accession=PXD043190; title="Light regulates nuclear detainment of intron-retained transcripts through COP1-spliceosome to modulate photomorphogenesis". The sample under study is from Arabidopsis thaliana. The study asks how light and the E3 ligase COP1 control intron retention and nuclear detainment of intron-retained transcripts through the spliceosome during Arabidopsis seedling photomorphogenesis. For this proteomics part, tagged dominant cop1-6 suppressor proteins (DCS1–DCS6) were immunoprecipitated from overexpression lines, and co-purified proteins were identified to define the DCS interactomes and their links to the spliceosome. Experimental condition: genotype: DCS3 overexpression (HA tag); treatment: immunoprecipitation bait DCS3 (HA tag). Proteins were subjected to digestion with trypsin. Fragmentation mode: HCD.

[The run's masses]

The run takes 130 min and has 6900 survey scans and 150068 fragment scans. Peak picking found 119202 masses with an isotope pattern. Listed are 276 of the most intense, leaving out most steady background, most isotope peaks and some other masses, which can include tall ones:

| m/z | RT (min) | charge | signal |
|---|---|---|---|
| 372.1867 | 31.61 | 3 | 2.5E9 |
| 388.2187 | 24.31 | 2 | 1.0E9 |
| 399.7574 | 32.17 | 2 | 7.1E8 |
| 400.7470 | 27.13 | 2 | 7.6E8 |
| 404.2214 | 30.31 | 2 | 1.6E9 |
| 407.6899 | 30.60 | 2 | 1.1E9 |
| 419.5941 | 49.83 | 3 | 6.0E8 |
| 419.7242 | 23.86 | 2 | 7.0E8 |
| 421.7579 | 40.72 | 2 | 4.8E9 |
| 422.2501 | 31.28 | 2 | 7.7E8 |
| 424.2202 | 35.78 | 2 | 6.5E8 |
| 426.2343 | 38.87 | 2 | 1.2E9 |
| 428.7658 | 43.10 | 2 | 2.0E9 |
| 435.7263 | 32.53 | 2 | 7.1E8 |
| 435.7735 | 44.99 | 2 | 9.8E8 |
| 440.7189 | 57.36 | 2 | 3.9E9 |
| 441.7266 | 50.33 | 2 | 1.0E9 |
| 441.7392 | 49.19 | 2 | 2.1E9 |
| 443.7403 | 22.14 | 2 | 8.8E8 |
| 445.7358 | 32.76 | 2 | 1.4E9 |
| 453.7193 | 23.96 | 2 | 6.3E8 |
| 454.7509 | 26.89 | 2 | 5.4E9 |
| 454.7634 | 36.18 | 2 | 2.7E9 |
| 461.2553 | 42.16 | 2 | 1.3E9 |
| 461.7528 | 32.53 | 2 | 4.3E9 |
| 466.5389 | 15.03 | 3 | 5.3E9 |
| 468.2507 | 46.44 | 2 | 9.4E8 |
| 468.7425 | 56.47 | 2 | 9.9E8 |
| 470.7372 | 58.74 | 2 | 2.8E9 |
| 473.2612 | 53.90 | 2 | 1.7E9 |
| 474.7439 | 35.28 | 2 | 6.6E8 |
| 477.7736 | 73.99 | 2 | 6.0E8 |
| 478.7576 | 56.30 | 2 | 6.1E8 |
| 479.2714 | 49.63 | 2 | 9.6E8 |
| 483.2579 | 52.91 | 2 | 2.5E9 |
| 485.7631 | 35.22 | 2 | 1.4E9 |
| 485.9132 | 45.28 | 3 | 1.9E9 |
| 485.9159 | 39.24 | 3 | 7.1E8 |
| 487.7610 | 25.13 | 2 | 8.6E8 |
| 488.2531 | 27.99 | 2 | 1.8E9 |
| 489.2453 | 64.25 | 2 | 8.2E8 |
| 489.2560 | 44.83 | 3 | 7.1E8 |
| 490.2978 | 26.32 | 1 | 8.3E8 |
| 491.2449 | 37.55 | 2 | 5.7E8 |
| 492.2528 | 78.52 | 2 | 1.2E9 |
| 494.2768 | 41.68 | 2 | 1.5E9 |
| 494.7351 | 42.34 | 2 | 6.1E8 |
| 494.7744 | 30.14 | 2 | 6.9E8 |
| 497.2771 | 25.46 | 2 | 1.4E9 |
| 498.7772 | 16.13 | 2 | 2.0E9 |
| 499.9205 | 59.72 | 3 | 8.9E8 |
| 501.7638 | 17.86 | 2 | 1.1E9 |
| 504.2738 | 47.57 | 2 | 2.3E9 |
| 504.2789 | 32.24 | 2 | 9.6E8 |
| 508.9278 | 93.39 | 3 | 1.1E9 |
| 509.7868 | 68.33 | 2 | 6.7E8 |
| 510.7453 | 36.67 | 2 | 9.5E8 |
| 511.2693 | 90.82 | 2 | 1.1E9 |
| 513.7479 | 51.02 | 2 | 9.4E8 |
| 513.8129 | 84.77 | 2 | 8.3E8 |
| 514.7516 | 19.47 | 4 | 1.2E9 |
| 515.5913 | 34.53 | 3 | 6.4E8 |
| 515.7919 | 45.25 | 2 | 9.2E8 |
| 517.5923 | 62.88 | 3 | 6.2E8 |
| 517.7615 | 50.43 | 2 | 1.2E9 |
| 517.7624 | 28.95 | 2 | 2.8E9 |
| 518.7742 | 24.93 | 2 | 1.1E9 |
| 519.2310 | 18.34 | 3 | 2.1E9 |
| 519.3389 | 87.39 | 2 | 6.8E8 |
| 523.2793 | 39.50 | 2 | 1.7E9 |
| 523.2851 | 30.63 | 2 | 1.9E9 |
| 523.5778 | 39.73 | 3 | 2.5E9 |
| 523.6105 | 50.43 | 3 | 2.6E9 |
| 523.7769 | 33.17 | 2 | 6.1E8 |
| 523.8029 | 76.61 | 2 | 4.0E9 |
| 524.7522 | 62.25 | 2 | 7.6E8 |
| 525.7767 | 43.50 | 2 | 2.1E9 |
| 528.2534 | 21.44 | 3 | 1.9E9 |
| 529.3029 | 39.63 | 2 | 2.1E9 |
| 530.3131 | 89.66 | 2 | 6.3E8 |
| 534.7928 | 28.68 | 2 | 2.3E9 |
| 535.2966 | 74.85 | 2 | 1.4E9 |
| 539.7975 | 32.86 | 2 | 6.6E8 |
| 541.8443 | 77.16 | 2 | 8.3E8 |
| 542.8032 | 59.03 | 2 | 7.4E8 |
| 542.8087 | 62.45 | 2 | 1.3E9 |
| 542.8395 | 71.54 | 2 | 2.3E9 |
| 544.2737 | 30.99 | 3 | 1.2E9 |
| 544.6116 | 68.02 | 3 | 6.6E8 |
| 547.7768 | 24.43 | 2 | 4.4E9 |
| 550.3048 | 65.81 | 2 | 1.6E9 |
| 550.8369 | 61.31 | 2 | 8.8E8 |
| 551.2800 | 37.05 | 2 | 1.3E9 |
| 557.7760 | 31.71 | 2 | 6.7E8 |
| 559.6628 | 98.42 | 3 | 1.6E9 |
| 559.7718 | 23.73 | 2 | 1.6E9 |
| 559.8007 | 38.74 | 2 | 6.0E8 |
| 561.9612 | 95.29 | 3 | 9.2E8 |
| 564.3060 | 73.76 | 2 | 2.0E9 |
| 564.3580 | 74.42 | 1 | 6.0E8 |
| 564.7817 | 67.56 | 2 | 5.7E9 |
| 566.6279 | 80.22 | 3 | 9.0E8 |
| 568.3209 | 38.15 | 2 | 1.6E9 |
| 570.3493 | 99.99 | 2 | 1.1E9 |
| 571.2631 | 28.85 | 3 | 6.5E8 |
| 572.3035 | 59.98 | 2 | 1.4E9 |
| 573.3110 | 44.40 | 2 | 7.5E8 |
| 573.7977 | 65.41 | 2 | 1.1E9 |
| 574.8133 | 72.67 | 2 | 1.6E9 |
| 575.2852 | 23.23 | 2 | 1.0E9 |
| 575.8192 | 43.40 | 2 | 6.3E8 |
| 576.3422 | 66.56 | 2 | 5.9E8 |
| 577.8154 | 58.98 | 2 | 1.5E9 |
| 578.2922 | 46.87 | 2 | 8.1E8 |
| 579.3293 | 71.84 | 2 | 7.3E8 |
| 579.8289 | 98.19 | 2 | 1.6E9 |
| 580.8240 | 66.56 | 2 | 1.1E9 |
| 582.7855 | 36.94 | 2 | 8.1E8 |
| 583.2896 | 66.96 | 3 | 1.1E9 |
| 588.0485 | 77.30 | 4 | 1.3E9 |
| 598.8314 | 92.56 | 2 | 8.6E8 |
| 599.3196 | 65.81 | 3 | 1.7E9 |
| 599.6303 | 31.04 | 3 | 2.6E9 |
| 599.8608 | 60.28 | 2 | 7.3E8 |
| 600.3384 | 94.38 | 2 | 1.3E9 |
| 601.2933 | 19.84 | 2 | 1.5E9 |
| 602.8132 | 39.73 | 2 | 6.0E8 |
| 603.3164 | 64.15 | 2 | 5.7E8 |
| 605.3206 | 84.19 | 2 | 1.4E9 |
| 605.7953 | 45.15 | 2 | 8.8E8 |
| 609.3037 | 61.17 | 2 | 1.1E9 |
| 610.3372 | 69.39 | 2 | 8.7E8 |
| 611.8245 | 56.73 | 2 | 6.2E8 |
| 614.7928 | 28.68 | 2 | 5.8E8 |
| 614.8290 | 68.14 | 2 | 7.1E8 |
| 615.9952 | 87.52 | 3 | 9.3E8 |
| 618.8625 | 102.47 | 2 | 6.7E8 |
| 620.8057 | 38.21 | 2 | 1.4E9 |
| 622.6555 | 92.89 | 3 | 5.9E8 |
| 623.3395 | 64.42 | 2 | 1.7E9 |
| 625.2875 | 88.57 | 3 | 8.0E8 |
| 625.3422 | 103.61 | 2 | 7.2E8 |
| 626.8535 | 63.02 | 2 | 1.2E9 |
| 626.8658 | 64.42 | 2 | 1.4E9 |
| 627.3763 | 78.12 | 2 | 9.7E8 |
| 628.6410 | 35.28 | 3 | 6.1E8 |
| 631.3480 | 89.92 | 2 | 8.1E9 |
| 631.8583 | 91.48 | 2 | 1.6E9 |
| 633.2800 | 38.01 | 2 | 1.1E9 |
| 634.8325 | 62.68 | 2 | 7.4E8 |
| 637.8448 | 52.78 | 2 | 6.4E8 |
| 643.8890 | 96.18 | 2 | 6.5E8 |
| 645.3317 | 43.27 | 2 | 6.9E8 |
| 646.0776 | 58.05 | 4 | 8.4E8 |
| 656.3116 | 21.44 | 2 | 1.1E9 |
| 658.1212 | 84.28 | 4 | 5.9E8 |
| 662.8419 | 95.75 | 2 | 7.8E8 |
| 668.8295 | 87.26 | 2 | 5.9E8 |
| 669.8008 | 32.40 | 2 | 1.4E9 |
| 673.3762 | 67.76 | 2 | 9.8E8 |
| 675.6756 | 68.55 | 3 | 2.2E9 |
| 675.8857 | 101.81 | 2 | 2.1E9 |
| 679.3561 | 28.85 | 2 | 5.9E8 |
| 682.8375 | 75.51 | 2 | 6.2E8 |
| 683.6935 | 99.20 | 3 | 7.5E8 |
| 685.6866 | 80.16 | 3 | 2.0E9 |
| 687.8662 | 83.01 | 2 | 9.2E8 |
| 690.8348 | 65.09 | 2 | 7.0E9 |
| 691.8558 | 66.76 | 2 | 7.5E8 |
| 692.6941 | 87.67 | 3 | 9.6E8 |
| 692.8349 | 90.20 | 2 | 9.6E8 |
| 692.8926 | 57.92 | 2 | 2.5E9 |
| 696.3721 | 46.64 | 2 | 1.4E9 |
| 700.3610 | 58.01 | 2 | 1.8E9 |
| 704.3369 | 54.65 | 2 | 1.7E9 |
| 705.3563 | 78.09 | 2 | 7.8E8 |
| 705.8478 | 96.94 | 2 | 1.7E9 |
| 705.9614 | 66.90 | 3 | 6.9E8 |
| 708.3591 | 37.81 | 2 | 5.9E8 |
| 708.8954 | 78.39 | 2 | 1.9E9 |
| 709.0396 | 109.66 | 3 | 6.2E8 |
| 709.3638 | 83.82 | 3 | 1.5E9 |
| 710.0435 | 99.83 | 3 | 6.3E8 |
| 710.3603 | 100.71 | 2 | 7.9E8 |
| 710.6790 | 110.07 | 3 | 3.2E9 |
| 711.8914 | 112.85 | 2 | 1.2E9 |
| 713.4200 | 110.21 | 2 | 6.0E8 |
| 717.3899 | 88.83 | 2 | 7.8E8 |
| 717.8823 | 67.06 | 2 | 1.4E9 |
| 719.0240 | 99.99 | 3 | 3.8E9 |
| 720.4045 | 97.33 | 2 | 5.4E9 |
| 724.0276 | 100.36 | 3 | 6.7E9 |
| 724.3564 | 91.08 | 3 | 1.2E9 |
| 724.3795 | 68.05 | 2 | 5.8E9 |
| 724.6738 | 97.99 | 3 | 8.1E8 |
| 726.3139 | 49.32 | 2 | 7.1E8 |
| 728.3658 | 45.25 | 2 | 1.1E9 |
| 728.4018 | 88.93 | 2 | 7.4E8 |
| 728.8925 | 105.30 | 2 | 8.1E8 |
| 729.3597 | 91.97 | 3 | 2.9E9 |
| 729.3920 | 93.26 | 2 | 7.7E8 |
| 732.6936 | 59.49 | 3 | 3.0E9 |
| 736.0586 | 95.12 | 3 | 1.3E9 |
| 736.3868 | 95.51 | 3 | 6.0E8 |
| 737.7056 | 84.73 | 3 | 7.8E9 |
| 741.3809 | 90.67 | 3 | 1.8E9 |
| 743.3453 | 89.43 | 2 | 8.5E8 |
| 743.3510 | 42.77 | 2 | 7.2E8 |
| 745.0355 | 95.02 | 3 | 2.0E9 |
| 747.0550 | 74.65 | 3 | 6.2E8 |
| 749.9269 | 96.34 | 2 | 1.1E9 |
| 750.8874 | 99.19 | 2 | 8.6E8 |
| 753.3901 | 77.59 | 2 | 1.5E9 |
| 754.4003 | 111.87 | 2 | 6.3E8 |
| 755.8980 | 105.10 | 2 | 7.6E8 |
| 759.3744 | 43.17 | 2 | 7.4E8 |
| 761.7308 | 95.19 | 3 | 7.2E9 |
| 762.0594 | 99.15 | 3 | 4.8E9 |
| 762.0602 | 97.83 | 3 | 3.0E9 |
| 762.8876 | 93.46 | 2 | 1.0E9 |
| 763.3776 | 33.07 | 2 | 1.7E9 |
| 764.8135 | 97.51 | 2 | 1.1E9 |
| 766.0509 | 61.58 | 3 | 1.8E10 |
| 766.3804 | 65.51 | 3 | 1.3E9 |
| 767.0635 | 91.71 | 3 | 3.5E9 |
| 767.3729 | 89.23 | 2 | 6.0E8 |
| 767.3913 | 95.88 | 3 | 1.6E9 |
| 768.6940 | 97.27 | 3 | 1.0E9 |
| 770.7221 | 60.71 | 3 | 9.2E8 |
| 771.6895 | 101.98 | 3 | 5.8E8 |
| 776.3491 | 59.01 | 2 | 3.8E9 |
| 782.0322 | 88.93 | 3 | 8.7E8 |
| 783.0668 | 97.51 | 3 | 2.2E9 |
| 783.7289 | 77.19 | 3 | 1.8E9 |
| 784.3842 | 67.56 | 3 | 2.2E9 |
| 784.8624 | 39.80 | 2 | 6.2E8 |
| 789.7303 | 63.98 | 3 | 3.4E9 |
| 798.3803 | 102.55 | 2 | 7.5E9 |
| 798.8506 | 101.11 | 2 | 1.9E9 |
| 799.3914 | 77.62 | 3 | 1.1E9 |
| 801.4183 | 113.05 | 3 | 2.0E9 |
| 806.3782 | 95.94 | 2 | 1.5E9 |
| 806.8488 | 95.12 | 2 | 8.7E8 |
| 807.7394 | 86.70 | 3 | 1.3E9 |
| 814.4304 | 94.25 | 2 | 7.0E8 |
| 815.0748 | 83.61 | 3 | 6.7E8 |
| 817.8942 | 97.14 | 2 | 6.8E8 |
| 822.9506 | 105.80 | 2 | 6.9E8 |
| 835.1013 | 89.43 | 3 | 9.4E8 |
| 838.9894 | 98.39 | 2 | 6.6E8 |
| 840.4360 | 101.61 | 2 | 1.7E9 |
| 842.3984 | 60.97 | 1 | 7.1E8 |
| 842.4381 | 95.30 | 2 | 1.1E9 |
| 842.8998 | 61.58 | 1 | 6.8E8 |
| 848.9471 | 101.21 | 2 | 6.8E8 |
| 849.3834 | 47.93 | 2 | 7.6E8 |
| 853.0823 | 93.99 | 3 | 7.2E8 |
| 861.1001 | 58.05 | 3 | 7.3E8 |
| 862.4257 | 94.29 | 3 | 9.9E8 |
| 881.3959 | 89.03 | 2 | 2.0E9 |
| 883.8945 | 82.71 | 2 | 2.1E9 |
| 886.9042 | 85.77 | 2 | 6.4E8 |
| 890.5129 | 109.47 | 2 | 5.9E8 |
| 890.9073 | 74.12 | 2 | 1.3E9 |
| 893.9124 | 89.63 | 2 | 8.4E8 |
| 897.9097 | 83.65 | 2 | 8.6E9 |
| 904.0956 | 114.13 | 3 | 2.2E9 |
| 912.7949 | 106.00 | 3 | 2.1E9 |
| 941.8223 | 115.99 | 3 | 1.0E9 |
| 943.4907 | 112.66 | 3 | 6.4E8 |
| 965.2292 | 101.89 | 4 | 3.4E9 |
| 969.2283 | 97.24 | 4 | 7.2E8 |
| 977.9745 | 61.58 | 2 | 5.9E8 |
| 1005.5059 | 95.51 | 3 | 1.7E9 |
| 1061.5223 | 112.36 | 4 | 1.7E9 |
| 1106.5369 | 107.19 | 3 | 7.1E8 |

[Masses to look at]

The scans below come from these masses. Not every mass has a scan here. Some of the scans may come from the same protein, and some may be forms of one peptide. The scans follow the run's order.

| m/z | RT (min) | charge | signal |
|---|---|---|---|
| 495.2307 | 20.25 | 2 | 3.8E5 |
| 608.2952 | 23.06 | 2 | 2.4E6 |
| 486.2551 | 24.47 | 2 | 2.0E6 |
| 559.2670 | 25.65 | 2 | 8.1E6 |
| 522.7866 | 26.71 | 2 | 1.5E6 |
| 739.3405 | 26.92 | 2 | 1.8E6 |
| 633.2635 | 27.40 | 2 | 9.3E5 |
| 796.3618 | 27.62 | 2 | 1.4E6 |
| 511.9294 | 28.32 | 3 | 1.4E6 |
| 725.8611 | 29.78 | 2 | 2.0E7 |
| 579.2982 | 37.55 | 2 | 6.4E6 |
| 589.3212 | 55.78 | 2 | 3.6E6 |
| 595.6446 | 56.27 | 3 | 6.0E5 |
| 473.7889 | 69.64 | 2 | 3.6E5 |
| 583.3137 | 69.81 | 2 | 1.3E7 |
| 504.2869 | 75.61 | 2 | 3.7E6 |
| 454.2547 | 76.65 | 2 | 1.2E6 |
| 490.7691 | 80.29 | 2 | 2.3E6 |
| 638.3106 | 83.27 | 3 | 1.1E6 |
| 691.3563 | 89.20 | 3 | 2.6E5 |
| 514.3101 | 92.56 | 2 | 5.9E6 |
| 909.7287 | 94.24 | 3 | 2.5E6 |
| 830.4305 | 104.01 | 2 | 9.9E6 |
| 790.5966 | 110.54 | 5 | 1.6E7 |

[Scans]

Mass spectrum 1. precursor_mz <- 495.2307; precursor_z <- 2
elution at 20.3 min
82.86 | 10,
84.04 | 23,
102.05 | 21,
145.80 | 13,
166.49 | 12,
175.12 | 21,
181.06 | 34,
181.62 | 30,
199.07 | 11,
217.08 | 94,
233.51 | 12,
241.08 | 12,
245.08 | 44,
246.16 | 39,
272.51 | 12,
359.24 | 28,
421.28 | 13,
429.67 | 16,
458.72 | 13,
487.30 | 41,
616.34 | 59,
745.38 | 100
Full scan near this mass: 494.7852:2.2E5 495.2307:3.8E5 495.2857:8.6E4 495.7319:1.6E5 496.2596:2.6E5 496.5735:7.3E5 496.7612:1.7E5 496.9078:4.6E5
Best candidate: DEEEQIAR, very high
Source protein: DNA replication licensing factor MCM7 (MCM7, P43299)
Marked peaks:
mz,ion
175.12,y1
246.16,y2
359.24,y3
487.30,y4
616.34,y5
745.38,y6
245.08,b2
217.08,a2
84.04,immonium E-H2O
102.05,immonium E

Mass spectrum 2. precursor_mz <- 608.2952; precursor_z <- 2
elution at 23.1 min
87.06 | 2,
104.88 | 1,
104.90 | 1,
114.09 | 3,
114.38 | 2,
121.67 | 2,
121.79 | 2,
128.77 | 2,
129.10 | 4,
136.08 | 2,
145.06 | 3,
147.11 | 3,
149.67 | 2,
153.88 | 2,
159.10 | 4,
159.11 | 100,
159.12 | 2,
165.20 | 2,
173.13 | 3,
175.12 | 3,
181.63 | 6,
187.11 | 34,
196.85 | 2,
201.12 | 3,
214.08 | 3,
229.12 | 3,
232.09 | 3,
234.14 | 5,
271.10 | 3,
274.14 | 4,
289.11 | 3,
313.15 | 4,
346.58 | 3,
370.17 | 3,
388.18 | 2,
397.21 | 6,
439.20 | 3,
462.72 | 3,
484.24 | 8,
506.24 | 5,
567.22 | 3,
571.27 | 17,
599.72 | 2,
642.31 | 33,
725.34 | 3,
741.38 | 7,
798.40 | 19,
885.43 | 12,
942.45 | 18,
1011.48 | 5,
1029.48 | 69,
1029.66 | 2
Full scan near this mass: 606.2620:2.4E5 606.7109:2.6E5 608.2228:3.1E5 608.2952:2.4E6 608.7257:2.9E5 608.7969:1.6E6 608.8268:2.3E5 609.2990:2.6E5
Best candidate: SVSGSGVASSYSK, very high
Source protein: YTH domain-containing protein ECT4 (ECT4, A0A1P8AS03)
Marked peaks:
mz,ion
147.11,y1
234.14,y2
397.21,y3
484.24,y4
571.27,y5
642.31,y6
741.38,y7
798.40,y8
885.43,y9
942.45,y10
1029.48,y11
187.11,b2
274.14,b3
129.10,y1-H2O
462.72,y10-H2O++
1011.48,y11-H2O
506.24,y11-H2O++
313.15,b4-H2O
159.11,a2
145.06,int. SG
214.08,int. SGS-H2O
232.09,int. SGS
289.11,int. SGSG
136.08,immonium Y

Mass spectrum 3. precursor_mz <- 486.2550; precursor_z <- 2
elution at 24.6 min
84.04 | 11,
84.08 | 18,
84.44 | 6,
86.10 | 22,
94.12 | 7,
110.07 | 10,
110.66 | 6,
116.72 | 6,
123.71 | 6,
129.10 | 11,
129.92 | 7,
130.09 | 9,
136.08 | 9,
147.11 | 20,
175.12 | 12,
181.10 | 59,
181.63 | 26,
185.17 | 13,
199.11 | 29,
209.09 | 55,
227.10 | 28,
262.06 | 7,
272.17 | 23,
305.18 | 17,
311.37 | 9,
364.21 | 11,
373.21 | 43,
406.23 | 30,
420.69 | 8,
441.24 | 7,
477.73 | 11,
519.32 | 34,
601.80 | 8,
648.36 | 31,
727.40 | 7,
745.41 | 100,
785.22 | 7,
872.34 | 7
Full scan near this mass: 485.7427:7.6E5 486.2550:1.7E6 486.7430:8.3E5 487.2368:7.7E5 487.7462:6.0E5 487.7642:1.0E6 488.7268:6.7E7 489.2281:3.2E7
Best candidate: EPPELTGTK, very high
Source protein: Protein DETOXIFICATION 33 (DTX33, Q9SX83)
Marked peaks:
mz,ion
147.11,y1
305.18,y3
406.23,y4
519.32,y5
648.36,y6
745.41,y7
373.21,y7++
227.10,b2
129.10,y1-H2O
130.09,y1-NH3
727.40,y7-H2O
364.21,y7-H2O++
209.09,b2-H2O
199.11,a2
441.24,int. PELT
84.04,immonium E-H2O
84.08,immonium K-NH3
86.10,immonium L/I

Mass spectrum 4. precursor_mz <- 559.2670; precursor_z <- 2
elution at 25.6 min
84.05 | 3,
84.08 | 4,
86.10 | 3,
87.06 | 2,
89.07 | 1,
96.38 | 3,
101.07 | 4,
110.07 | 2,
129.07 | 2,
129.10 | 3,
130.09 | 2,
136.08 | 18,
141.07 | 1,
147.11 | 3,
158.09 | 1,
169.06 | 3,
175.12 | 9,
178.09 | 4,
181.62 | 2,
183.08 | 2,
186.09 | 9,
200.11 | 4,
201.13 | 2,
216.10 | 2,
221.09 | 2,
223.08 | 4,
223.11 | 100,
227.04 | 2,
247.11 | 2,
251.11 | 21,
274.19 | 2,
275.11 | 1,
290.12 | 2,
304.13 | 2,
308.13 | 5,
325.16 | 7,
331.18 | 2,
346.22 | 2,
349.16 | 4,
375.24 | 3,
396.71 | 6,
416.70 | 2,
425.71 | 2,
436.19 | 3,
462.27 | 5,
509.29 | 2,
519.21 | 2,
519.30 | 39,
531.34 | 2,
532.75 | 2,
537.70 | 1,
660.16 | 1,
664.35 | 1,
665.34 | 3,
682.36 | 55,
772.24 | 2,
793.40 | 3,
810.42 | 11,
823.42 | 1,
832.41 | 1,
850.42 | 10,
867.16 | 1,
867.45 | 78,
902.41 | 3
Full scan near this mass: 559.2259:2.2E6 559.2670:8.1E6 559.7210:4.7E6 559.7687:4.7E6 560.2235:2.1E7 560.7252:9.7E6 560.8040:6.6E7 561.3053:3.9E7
Best candidate: SYGQYGSTVR, very high
Source protein: YTH domain-containing protein ECT4 (ECT4, A0A1P8AS03)
Marked peaks:
mz,ion
175.12,y1
274.19,y2
375.24,y3
462.27,y4
519.30,y5
682.36,y6
810.42,y7
867.45,y8
251.11,b2
308.13,b3
436.19,b4
158.09,y1-NH3
664.35,y6-H2O
665.34,y6-NH3
793.40,y7-NH3
396.71,y7-H2O++
850.42,y8-NH3
425.71,y8-NH3++
290.12,b3-H2O
223.11,a2
186.09,int. GQ
201.13,int. TV
221.09,int. YG
349.16,int. YGQ
84.05,immonium Q-NH3
101.07,immonium Q
136.08,immonium Y

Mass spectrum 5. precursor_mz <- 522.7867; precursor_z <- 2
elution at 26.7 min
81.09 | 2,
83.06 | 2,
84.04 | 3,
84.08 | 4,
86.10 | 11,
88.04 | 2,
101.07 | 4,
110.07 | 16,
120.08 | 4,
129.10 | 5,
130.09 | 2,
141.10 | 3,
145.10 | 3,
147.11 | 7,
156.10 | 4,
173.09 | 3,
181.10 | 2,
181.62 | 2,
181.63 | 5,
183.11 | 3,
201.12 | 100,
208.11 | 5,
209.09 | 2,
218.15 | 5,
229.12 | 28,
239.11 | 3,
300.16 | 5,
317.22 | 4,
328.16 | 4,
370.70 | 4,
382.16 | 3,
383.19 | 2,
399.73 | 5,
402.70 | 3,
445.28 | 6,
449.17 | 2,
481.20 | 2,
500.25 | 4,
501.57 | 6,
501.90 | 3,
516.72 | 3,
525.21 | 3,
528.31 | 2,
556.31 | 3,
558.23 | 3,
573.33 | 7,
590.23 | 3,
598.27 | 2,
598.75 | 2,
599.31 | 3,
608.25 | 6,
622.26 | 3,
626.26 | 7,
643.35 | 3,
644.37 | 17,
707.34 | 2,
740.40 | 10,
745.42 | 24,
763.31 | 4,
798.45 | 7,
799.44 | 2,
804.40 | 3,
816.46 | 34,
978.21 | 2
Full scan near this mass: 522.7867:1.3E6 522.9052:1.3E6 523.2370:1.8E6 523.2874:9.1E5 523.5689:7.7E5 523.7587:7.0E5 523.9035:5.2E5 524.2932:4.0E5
Best candidate: DIATAQQVAK, very high
Source protein: Zinc finger protein ZOP1 (ZOP1, Q7XA66)
Marked peaks:
mz,ion
147.11,y1
218.15,y2
317.22,y3
445.28,y4
573.33,y5
644.37,y6
745.42,y7
816.46,y8
229.12,b2
300.16,b3
129.10,y1-H2O
130.09,y1-NH3
556.31,y5-NH3
798.45,y8-H2O
799.44,y8-NH3
399.73,y8-H2O++
383.19,b4-H2O
88.04,a1
201.12,a2
145.10,int. AT-CO
173.09,int. AT
328.16,int. AQQ
84.04,immonium Q-NH3
84.08,immonium K-NH3
86.10,immonium L/I
101.07,immonium Q

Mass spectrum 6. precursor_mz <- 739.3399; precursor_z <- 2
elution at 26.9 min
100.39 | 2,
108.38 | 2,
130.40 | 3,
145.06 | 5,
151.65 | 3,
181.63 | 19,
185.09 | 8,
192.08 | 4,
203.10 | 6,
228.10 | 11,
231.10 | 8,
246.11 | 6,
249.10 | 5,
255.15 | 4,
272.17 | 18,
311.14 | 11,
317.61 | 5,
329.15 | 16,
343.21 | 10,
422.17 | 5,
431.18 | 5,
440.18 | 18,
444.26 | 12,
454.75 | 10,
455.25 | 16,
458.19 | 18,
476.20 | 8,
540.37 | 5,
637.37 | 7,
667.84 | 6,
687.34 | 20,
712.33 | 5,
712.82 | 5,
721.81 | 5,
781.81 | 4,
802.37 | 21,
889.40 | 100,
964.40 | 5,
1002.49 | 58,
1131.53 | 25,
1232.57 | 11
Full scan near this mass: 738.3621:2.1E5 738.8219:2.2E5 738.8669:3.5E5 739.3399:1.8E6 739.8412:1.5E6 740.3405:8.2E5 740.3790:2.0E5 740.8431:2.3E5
Best candidate: SGTTEISDNETAPR, very high
Source protein: Alternative NAD(P)H-ubiquinone oxidoreductase C1, chloroplastic/mitochondrial (NDC1, Q8GXR9)
Marked peaks:
mz,ion
272.17,y2
343.21,y3
444.26,y4
687.34,y6
802.37,y7
889.40,y8
1002.49,y9
1131.53,y10
1232.57,y11
145.06,b2
246.11,b3
476.20,b5
255.15,y2-NH3
228.10,b3-H2O
329.15,b4-H2O
458.19,b5-H2O
185.09,int. TT-H2O
203.10,int. TT
231.10,int. TE

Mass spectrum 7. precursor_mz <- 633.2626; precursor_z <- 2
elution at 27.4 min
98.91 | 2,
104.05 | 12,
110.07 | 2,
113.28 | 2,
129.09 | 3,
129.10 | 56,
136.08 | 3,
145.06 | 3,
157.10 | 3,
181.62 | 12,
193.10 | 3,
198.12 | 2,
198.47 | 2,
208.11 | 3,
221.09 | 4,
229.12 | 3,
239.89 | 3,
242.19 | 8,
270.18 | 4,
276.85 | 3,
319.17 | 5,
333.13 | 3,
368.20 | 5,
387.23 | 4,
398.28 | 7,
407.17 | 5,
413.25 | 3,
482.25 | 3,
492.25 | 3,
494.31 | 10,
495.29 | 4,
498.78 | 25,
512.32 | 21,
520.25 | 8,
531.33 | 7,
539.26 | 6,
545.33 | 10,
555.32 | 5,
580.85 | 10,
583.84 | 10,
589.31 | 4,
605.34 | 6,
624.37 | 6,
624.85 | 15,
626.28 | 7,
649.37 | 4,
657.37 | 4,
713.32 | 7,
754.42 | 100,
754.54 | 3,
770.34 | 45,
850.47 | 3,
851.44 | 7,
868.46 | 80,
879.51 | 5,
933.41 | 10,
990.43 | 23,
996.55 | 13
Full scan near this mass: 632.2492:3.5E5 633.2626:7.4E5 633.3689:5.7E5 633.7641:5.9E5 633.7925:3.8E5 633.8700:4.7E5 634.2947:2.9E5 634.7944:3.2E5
Best candidate: SGMGYGSSGYGSR, very high
Source protein: YTH domain-containing protein ECT4 (ECT4, A0A1P8AS03)
Marked peaks:
mz,ion
319.17,y3
539.26,y5
626.28,y6
713.32,y7
770.34,y8
933.41,y9
990.43,y10
145.06,b2
333.13,b4
104.05,immonium M
136.08,immonium Y

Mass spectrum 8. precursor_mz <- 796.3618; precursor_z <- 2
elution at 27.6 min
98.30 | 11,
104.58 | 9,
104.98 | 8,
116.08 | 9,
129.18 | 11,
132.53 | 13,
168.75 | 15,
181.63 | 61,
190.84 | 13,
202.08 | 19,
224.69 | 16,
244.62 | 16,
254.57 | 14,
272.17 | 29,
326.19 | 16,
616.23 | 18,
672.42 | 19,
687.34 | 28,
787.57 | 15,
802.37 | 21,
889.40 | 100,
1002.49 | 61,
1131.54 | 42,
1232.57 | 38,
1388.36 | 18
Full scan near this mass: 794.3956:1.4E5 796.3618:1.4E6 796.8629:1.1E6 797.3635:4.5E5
Compared with scan 6, this peptide measures about 114.04 Da heavier. The peaks in common include scan 6's y2, y6, y7, y8, y9, y10 and y11.
Best candidate: NSGTTEISDNETAPR, very high
Source protein: Alternative NAD(P)H-ubiquinone oxidoreductase C1, chloroplastic/mitochondrial (NDC1, Q8GXR9)
Marked peaks:
mz,ion
272.17,y2
687.34,y6
802.37,y7
889.40,y8
1002.49,y9
1131.54,y10
1232.57,y11
202.08,b2
326.19,y3-NH3

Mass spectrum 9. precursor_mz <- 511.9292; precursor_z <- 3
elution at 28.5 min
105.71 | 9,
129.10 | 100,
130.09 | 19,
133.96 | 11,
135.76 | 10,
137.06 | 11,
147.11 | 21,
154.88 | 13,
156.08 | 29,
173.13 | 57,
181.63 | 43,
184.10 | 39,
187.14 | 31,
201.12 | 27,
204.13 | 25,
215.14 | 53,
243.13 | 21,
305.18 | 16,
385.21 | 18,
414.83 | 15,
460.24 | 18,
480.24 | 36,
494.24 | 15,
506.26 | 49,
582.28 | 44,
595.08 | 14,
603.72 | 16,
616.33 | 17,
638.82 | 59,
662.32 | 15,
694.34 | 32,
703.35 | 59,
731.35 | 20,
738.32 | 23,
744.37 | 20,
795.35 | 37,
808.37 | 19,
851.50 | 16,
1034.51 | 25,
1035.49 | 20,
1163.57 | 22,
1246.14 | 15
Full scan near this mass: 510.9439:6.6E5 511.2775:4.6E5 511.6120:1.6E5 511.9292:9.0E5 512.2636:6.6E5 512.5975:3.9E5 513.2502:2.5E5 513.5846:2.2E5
Best candidate: KEIEDETDRITGK, very high
Source protein: Phragmoplastin DRP1C (DRP1C, Q8LF21) (or a close relative)
Marked peaks:
mz,ion
147.11,y1
204.13,y2
305.18,y3
460.24,y8++
1034.51,y9
1163.57,y10
582.28,y10++
638.82,y11++
703.35,y12++
694.34,b12++
129.10,y1-H2O
130.09,y1-NH3
201.12,y4-NH3++
506.26,precursor-NH3+++

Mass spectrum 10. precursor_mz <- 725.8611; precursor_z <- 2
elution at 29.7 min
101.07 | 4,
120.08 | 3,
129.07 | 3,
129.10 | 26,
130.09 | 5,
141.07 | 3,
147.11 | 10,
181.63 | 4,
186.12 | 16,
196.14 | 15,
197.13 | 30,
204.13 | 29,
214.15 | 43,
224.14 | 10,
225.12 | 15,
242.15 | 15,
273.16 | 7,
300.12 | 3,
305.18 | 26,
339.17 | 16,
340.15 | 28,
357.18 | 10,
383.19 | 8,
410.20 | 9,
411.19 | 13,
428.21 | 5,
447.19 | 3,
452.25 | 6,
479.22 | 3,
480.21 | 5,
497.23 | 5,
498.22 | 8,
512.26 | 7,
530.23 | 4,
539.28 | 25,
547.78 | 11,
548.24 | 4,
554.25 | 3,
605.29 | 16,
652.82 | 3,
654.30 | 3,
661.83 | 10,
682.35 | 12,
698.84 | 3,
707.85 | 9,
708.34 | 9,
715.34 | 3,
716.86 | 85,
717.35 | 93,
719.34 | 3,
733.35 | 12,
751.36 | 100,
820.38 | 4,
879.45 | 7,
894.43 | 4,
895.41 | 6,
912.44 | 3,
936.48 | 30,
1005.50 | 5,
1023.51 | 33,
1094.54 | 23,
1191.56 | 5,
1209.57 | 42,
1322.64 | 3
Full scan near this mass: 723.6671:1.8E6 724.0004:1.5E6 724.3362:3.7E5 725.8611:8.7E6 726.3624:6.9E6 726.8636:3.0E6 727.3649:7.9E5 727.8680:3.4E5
Best candidate: QLDASGKPDSFTGK, very high
Source protein: Oxygen-evolving enhancer protein 1-1, chloroplastic (PSBO1, P23321)
Marked peaks:
mz,ion
147.11,y1
204.13,y2
305.18,y3
452.25,y4
539.28,y5
654.30,y6
751.36,y7
879.45,y8
936.48,y9
1023.51,y10
512.26,y10++
1094.54,y11
547.78,y11++
1209.57,y12
605.29,y12++
661.83,y13++
242.15,b2
357.18,b3
428.21,b4
912.44,b9
129.10,y1-H2O
130.09,y1-NH3
186.12,y2-H2O
733.35,y7-H2O
1005.50,y10-H2O
1191.56,y12-H2O
224.14,b2-H2O
225.12,b2-NH3
339.17,b3-H2O
340.15,b3-NH3
410.20,b4-H2O
411.19,b4-NH3
497.23,b5-H2O
498.22,b5-NH3
554.25,b6-H2O
682.35,b7-H2O
894.43,b9-H2O
895.41,b9-NH3
101.07,a1
214.15,a2
716.86,precursor-H2O++
717.35,precursor-NH3++
273.16,int. SGK
300.12,int. PDS
447.19,int. PDSF
120.08,immonium F

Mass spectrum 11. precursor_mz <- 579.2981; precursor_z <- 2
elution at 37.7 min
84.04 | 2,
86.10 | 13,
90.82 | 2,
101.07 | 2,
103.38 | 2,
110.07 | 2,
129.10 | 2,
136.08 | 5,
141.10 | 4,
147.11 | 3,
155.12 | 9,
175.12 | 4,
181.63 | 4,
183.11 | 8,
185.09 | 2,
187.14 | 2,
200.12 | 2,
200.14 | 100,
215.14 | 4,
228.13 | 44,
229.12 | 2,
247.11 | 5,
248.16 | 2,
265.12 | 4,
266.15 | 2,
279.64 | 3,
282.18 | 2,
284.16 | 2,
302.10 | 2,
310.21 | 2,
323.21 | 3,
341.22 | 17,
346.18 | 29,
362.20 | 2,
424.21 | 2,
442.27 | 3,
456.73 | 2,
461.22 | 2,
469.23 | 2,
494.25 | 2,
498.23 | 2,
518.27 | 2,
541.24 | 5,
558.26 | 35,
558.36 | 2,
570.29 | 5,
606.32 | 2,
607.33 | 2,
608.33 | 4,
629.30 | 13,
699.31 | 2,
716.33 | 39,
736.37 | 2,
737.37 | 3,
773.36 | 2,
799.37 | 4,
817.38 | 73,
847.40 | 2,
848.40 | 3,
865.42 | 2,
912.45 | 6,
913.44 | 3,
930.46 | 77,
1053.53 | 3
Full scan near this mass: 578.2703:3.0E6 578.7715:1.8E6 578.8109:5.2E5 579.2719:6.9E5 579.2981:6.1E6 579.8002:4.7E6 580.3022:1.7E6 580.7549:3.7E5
Best candidate: NILTSAPDGNR, very high
Source protein: Alternative NAD(P)H-ubiquinone oxidoreductase C1, chloroplastic/mitochondrial (NDC1, Q8GXR9)
Marked peaks:
mz,ion
175.12,y1
346.18,y3
558.26,y5
279.64,y5++
629.30,y6
716.33,y7
817.38,y8
930.46,y9
228.13,b2
341.22,b3
442.27,b4
541.24,y5-NH3
699.31,y7-NH3
799.37,y8-H2O
912.45,y9-H2O
913.44,y9-NH3
456.73,y9-H2O++
323.21,b3-H2O
200.14,a2
570.29,precursor-H2O++
187.14,int. LT-CO
215.14,int. LT
86.10,immonium L/I

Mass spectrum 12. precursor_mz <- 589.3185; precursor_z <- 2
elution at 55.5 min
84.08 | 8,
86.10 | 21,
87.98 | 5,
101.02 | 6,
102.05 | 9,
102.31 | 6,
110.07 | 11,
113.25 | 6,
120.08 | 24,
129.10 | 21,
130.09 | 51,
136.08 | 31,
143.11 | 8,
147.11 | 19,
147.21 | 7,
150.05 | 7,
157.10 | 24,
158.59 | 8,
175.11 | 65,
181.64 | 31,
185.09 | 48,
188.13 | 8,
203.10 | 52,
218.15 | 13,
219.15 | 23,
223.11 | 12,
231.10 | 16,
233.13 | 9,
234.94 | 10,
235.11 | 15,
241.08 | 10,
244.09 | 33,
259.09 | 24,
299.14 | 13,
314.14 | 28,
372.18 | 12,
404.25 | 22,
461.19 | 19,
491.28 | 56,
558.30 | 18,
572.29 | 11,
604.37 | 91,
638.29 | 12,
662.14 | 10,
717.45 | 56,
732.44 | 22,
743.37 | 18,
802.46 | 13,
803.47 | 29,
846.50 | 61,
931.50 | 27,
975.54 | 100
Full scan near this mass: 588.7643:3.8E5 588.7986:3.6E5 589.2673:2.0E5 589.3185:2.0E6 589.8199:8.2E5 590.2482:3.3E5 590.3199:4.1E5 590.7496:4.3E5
Best candidate: TTEEILSSVAK, very high
Source protein: RINT1-like protein MAG2 (MAG2, Q9STU3)
Marked peaks:
mz,ion
147.11,y1
218.15,y2
404.25,y4
491.28,y5
604.37,y6
717.45,y7
846.50,y8
975.54,y9
203.10,b2
461.19,b4
129.10,y1-H2O
130.09,y1-NH3
185.09,b2-H2O
314.14,b3-H2O
175.11,a2
231.10,int. TE
241.08,int. EE-H2O
259.09,int. EE
372.18,int. EEI
84.08,immonium K-NH3
86.10,immonium L/I
102.05,immonium E

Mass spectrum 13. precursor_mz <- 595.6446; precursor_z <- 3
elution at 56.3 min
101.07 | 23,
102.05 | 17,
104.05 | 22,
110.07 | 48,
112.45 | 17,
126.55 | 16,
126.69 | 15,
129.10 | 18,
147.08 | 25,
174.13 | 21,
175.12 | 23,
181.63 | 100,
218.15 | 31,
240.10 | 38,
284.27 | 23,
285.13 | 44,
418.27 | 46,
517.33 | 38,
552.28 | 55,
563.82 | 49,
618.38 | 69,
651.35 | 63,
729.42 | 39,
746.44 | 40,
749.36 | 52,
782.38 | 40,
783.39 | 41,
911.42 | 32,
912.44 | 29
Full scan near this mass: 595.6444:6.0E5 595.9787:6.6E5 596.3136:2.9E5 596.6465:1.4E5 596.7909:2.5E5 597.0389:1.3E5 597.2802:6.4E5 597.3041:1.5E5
Best candidate: TAIHEVMEQQTVSIAK, very high
Source protein: DNA replication licensing factor MCM7 (MCM7, P43299)
Marked peaks:
mz,ion
218.15,y2
418.27,y4
517.33,y5
618.38,y6
746.44,y7
552.28,b5
651.35,b6
782.38,b7
911.42,b8
129.10,y1-H2O
729.42,y7-NH3
101.07,immonium Q
102.05,immonium E
104.05,immonium M
110.07,immonium H

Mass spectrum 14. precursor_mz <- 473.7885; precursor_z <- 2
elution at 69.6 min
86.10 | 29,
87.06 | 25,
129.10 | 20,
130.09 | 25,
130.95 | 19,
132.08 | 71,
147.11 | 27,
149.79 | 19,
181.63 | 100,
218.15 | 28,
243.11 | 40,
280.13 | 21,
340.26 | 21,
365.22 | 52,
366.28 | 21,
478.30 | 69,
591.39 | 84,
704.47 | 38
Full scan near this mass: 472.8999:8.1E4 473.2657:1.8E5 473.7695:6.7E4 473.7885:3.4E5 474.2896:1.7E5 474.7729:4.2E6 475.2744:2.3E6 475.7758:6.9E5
Best candidate: NQLILFAK, very high
Source protein: Protein disulfide isomerase-like 1-3 (PDIL1-3, Q8VX13)
Marked peaks:
mz,ion
147.11,y1
218.15,y2
365.22,y3
478.30,y4
591.39,y5
704.47,y6
243.11,b2
129.10,y1-H2O
130.09,y1-NH3
87.06,a1
340.26,int. LIL
86.10,immonium L/I

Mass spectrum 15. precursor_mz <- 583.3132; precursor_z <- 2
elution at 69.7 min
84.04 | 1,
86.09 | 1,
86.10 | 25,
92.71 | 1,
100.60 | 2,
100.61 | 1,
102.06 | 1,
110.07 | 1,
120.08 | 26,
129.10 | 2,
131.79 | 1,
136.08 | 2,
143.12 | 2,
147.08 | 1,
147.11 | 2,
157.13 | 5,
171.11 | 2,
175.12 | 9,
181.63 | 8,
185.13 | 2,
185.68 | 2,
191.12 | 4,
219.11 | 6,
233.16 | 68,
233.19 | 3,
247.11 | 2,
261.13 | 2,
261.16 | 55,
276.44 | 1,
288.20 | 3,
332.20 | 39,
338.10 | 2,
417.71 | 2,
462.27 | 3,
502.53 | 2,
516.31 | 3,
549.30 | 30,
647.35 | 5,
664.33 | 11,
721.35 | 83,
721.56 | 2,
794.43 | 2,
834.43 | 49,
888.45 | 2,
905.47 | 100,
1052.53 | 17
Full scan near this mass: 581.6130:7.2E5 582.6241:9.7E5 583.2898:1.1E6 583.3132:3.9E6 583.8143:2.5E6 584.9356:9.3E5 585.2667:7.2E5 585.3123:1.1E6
Best candidate: IFALGDSSSLR, very high
Source protein: Alternative NAD(P)H-ubiquinone oxidoreductase C1, chloroplastic/mitochondrial (NDC1, Q8GXR9)
Marked peaks:
mz,ion
175.12,y1
288.20,y2
462.27,y4
549.30,y5
664.33,y6
721.35,y7
834.43,y8
417.71,y8++
905.47,y9
1052.53,y10
261.16,b2
332.20,b3
233.16,a2
143.12,int. LG-CO
157.13,int. AL-CO
171.11,int. LG
185.13,int. AL
191.12,int. FA-CO
219.11,int. FA
86.10,immonium L/I
120.08,immonium F

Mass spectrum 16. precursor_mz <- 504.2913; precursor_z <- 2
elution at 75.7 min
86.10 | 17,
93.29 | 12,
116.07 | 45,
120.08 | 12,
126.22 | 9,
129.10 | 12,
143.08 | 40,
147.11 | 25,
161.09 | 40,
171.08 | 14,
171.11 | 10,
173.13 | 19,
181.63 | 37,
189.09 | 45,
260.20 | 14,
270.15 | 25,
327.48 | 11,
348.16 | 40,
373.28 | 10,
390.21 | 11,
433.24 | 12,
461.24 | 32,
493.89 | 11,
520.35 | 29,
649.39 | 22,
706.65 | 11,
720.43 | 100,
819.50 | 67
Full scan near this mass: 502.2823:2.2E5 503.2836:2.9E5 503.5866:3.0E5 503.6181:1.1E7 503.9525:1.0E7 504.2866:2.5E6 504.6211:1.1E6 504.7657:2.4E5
Best candidate: STVAEFLIK, very high
Source protein: Putative MO25-like protein At4g17270 (At4g17270, Q9M0M4)
Marked peaks:
mz,ion
147.11,y1
260.20,y2
373.28,y3
520.35,y4
649.39,y5
720.43,y6
819.50,y7
189.09,b2
129.10,y1-H2O
171.08,b2-H2O
270.15,b3-H2O
161.09,a2
171.11,int. VA
348.16,int. AEF
461.24,int. AEFL
86.10,immonium L/I
120.08,immonium F

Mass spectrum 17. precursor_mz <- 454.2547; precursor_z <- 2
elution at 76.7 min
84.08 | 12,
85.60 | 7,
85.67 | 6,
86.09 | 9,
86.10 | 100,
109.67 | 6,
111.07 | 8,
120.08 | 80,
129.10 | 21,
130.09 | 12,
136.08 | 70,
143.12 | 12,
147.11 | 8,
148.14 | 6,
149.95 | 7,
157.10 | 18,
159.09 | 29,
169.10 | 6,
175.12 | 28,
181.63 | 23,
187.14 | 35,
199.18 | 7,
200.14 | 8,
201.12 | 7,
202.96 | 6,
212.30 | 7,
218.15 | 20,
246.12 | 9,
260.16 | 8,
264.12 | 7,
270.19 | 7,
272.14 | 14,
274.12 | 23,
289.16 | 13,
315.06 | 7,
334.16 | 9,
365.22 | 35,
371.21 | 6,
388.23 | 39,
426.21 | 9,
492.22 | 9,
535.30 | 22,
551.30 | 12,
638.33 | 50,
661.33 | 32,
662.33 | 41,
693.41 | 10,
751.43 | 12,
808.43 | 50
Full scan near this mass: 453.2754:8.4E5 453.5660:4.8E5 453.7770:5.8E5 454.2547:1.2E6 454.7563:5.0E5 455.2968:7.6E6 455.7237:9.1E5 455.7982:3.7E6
Best candidate: VGISWFAK, very high
Source protein: Alternative NAD(P)H-ubiquinone oxidoreductase C1, chloroplastic/mitochondrial (NDC1, Q8GXR9)
Marked peaks:
mz,ion
147.11,y1
218.15,y2
365.22,y3
551.30,y4
638.33,y5
808.43,y7
157.10,b2
130.09,y1-NH3
200.14,y2-H2O
201.12,y2-NH3
129.10,a2
246.12,int. SW-CO
274.12,int. SW
334.16,int. WF
84.08,immonium K-NH3
86.10,immonium L/I
120.08,immonium F
159.09,immonium W

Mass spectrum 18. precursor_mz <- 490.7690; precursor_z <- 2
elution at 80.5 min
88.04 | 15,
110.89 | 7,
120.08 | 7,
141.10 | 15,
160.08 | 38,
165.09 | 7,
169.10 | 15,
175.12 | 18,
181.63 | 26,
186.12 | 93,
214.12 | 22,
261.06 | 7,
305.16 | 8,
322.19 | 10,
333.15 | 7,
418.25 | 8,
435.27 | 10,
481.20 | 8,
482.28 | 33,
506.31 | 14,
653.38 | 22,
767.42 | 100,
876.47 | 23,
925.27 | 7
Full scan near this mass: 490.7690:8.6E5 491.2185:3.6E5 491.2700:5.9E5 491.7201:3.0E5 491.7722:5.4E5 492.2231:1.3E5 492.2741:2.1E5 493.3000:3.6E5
Best candidate: NVNFAIFR, very high
Source protein: glucan endo-1,3-beta-D-glucosidase (AXX17_At3g50020, A0A178VAF7)
Marked peaks:
mz,ion
175.12,y1
322.19,y2
435.27,y3
506.31,y4
653.38,y5
767.42,y6
214.12,b2
305.16,y2-NH3
418.25,y3-NH3
186.12,a2
333.15,int. NFA
120.08,immonium F

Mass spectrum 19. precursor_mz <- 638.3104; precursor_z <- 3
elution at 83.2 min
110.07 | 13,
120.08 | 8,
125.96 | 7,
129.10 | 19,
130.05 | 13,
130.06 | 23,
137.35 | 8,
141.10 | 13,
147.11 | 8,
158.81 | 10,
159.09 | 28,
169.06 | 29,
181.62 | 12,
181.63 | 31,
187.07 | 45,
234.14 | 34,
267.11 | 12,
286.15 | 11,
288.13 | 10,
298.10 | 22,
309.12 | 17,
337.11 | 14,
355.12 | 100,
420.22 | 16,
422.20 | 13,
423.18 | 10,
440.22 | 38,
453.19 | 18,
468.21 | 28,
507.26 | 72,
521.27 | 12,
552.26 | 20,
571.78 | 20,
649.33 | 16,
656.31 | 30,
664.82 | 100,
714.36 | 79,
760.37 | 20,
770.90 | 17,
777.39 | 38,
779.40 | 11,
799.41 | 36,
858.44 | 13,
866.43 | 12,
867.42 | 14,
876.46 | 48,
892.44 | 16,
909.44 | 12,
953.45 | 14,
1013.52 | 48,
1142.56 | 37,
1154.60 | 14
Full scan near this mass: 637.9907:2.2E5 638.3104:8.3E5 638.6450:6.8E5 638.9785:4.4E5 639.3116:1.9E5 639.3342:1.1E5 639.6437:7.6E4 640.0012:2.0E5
Best candidate: EGEGLVWEHVQQTWSK, very high
Source protein: Probable sucrose-phosphatase 2 (SPP2, Q9SJ66)
Marked peaks:
mz,ion
147.11,y1
234.14,y2
420.22,y3
521.27,y4
649.33,y5
777.39,y6
876.46,y7
1013.52,y8
507.26,y8++
1142.56,y9
571.78,y9++
664.82,y10++
714.36,y11++
770.90,y12++
799.41,y13++
892.44,y15++
187.07,b2
129.10,y1-H2O
760.37,y6-NH3
858.44,y7-H2O
656.31,y10-NH3++
169.06,b2-H2O
298.10,b3-H2O
355.12,b4-H2O
468.21,b5-H2O
267.11,int. EH
286.15,int. VW
288.13,int. TW
453.19,int. WEH
552.26,int. VWEH
110.07,immonium H
159.09,immonium W

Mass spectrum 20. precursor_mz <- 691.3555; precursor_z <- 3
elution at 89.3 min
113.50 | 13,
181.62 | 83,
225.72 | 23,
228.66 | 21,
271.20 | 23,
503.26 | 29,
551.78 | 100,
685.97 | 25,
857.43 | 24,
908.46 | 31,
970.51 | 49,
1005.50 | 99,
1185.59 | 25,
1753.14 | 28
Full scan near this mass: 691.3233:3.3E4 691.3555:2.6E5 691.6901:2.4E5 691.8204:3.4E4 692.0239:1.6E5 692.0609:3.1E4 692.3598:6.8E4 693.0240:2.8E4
Best candidate: IKELDEELPPGFEESLAR, low
Source protein: Protein THALLO (THAL, Q8L3P4), if the peptide is right
Marked peaks:
mz,ion
908.46,y8
1005.50,y9
503.26,y9++
551.78,y10++
857.43,b7
970.51,b8

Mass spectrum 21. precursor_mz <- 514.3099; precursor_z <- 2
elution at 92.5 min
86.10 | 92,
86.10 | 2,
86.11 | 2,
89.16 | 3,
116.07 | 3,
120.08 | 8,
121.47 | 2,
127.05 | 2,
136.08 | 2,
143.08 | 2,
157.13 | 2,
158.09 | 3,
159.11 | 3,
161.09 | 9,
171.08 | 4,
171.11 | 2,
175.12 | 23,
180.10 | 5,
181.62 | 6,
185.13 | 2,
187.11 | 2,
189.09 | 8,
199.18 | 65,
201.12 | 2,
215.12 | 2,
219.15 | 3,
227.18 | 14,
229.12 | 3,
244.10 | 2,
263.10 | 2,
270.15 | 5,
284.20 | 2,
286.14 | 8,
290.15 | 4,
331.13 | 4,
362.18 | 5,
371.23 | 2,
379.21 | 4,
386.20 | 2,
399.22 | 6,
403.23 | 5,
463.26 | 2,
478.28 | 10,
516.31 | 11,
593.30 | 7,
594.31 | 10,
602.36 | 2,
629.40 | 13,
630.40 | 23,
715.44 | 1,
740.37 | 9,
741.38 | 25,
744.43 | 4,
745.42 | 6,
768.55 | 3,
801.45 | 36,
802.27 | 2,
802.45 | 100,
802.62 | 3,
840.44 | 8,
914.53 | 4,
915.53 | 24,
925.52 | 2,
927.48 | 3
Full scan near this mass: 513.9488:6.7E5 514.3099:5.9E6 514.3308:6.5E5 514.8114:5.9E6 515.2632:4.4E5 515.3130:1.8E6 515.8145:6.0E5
Best candidate: LLGDILLDR, very high
Source protein: Putative MO25-like protein At4g17270 (At4g17270, Q9M0M4) (or a close relative)
Marked peaks:
mz,ion
175.12,y1
290.15,y2
403.23,y3
516.31,y4
629.40,y5
744.43,y6
801.45,y7
914.53,y8
227.18,b2
284.20,b3
399.22,b4
158.09,y1-NH3
386.20,y3-NH3
199.18,a2
371.23,a4
171.11,int. LG
201.12,int. DI-CO
229.12,int. DI
286.14,int. LGD
86.10,immonium L/I

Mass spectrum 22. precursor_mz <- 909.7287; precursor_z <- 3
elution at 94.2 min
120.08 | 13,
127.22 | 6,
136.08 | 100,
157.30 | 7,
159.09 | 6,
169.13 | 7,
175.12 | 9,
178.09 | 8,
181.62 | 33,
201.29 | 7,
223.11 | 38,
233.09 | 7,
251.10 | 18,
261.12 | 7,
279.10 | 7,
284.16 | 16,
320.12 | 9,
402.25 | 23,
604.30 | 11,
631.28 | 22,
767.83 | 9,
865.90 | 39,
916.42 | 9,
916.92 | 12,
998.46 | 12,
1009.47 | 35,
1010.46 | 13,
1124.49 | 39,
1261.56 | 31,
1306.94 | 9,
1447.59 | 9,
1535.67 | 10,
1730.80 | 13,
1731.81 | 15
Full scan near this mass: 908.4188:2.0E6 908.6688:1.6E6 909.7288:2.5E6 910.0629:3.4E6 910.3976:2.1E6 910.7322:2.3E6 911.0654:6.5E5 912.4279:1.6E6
Best candidate: YSYDGFYTPVSWHDGSNFSDVQR, high
Source protein: YTH domain-containing protein ECT4 (ECT4, A0A1P8AS03)
Marked peaks:
mz,ion
175.12,y1
402.25,y3
604.30,y5
1009.47,y9
1124.49,y10
1261.56,y11
631.28,y11++
767.83,y13++
1730.80,y15
865.90,y15++
916.42,y16++
251.10,b2
233.09,b2-H2O
223.11,a2
279.10,int. YD
284.16,int. PVS
320.12,int. DGF
120.08,immonium F
136.08,immonium Y
159.09,immonium W
916.92,y16++ isotope
1731.81,y15 isotope

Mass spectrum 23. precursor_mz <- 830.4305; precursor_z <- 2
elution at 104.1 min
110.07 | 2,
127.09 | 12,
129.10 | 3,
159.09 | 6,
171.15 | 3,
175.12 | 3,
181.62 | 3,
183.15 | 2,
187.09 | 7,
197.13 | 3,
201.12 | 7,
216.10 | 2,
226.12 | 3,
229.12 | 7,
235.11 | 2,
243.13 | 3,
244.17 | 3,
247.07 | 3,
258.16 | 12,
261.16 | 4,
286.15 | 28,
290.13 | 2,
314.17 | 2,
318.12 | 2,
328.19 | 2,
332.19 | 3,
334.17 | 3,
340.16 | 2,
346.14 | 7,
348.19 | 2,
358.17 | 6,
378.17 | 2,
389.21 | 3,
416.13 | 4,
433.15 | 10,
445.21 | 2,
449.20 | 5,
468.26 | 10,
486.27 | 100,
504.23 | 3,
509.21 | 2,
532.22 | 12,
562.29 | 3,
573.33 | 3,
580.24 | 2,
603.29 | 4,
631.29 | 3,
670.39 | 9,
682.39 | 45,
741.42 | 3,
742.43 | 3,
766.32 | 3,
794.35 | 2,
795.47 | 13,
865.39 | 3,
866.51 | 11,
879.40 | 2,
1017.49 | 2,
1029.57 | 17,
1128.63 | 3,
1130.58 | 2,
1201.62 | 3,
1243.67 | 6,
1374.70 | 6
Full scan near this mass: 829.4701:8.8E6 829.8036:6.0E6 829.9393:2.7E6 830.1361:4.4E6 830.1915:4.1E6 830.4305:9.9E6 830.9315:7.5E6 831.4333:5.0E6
Best candidate: VWMDVYALPVPGAGGK, very high
Source protein: 3-isopropylmalate dehydratase large subunit, chloroplastic (IIL1, Q94AR8)
Marked peaks:
mz,ion
261.16,y3
332.19,y4
389.21,y5
486.27,y6
682.39,y8
795.47,y9
866.51,y10
1029.57,y11
1128.63,y12
1243.67,y13
1374.70,y14
286.15,b2
532.22,b4
631.29,b5
794.35,b6
865.39,b7
129.10,y1-H2O
258.16,a2
504.23,a4
603.29,a5
197.13,int. PV
226.12,int. PGA
235.11,int. YA
247.07,int. MD
290.13,int. WM-CO
318.12,int. WM
334.17,int. VYA
340.16,int. PGAGG
346.14,int. MDV
348.19,int. YAL
378.17,int. DVY
433.15,int. WMD
449.20,int. DVYA
509.21,int. MDVY
159.09,immonium W

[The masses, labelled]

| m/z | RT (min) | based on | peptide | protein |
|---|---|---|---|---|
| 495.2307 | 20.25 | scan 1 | DEEEQIAR | MCM7 |
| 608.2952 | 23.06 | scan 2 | SVSGSGVASSYSK | ECT4 |
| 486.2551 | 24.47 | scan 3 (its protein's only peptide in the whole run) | EPPELTGTK | DTX33 (rests on one peptide) |
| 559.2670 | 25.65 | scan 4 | SYGQYGSTVR | ECT4 |
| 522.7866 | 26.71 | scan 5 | DIATAQQVAK | ZOP1 |
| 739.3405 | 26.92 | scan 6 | SGTTEISDNETAPR | NDC1 |
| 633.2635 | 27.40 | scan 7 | SGMGYGSSGYGSR | ECT4 |
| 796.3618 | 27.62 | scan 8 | NSGTTEISDNETAPR | NDC1 |
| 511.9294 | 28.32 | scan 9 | KEIEDETDRITGK | DRP1C (or a close relative) |
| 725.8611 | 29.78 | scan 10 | QLDASGKPDSFTGK | PSBO1 |
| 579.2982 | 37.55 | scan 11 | NILTSAPDGNR | NDC1 |
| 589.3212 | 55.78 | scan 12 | TTEEILSSVAK | MAG2 |
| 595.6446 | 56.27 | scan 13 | TAIHEVMEQQTVSIAK | MCM7 |
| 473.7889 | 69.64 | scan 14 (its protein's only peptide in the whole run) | NQLILFAK | PDIL1-3 (rests on one peptide) |
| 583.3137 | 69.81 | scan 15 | IFALGDSSSLR | NDC1 |
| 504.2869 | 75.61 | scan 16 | STVAEFLIK | At4g17270 |
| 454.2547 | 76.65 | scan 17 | VGISWFAK | NDC1 |
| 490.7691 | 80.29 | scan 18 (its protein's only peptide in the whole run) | NVNFAIFR | glucan endo-1,3-beta-D-glucosidase (A0A178VAF7) (rests on one peptide) |
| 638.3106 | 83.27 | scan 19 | EGEGLVWEHVQQTWSK | SPP2 |
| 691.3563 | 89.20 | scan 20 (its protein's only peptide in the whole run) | IKELDEELPPGFEESLAR (uncertain) | THAL, if the peptide is right (rests on one peptide) |
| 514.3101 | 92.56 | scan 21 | LLGDILLDR | At4g17270 (or a close relative) |
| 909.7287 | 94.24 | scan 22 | YSYDGFYTPVSWHDGSNFSDVQR | ECT4 |
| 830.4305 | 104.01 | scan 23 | VWMDVYALPVPGAGGK | IIL1 |
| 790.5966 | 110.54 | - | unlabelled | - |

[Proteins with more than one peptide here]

- Scans 1 and 13: 2 peptides of DNA replication licensing factor MCM7 (MCM7, P43299). These scans cover residues 312-319 and 451-466 of its 716 residues.
- Scans 2, 4, 7 and 22: 4 peptides of YTH domain-containing protein ECT4 (ECT4, A0A1P8AS03). These scans cover residues 221-256 and 301-323 of its 605 residues.
- Scans 6, 8, 11, 15 and 17: 5 peptides of Alternative NAD(P)H-ubiquinone oxidoreductase C1, chloroplastic/mitochondrial (NDC1, Q8GXR9). These scans cover residues 57-71, 282-292, 391-401 and 492-499 of its 519 residues.
- Scans 16 and 21: 2 peptides of Putative MO25-like protein At4g17270 (At4g17270, Q9M0M4). These scans cover residues 201-209 and 237-245 of its 343 residues. 1 of the peptides could also come from a close relative.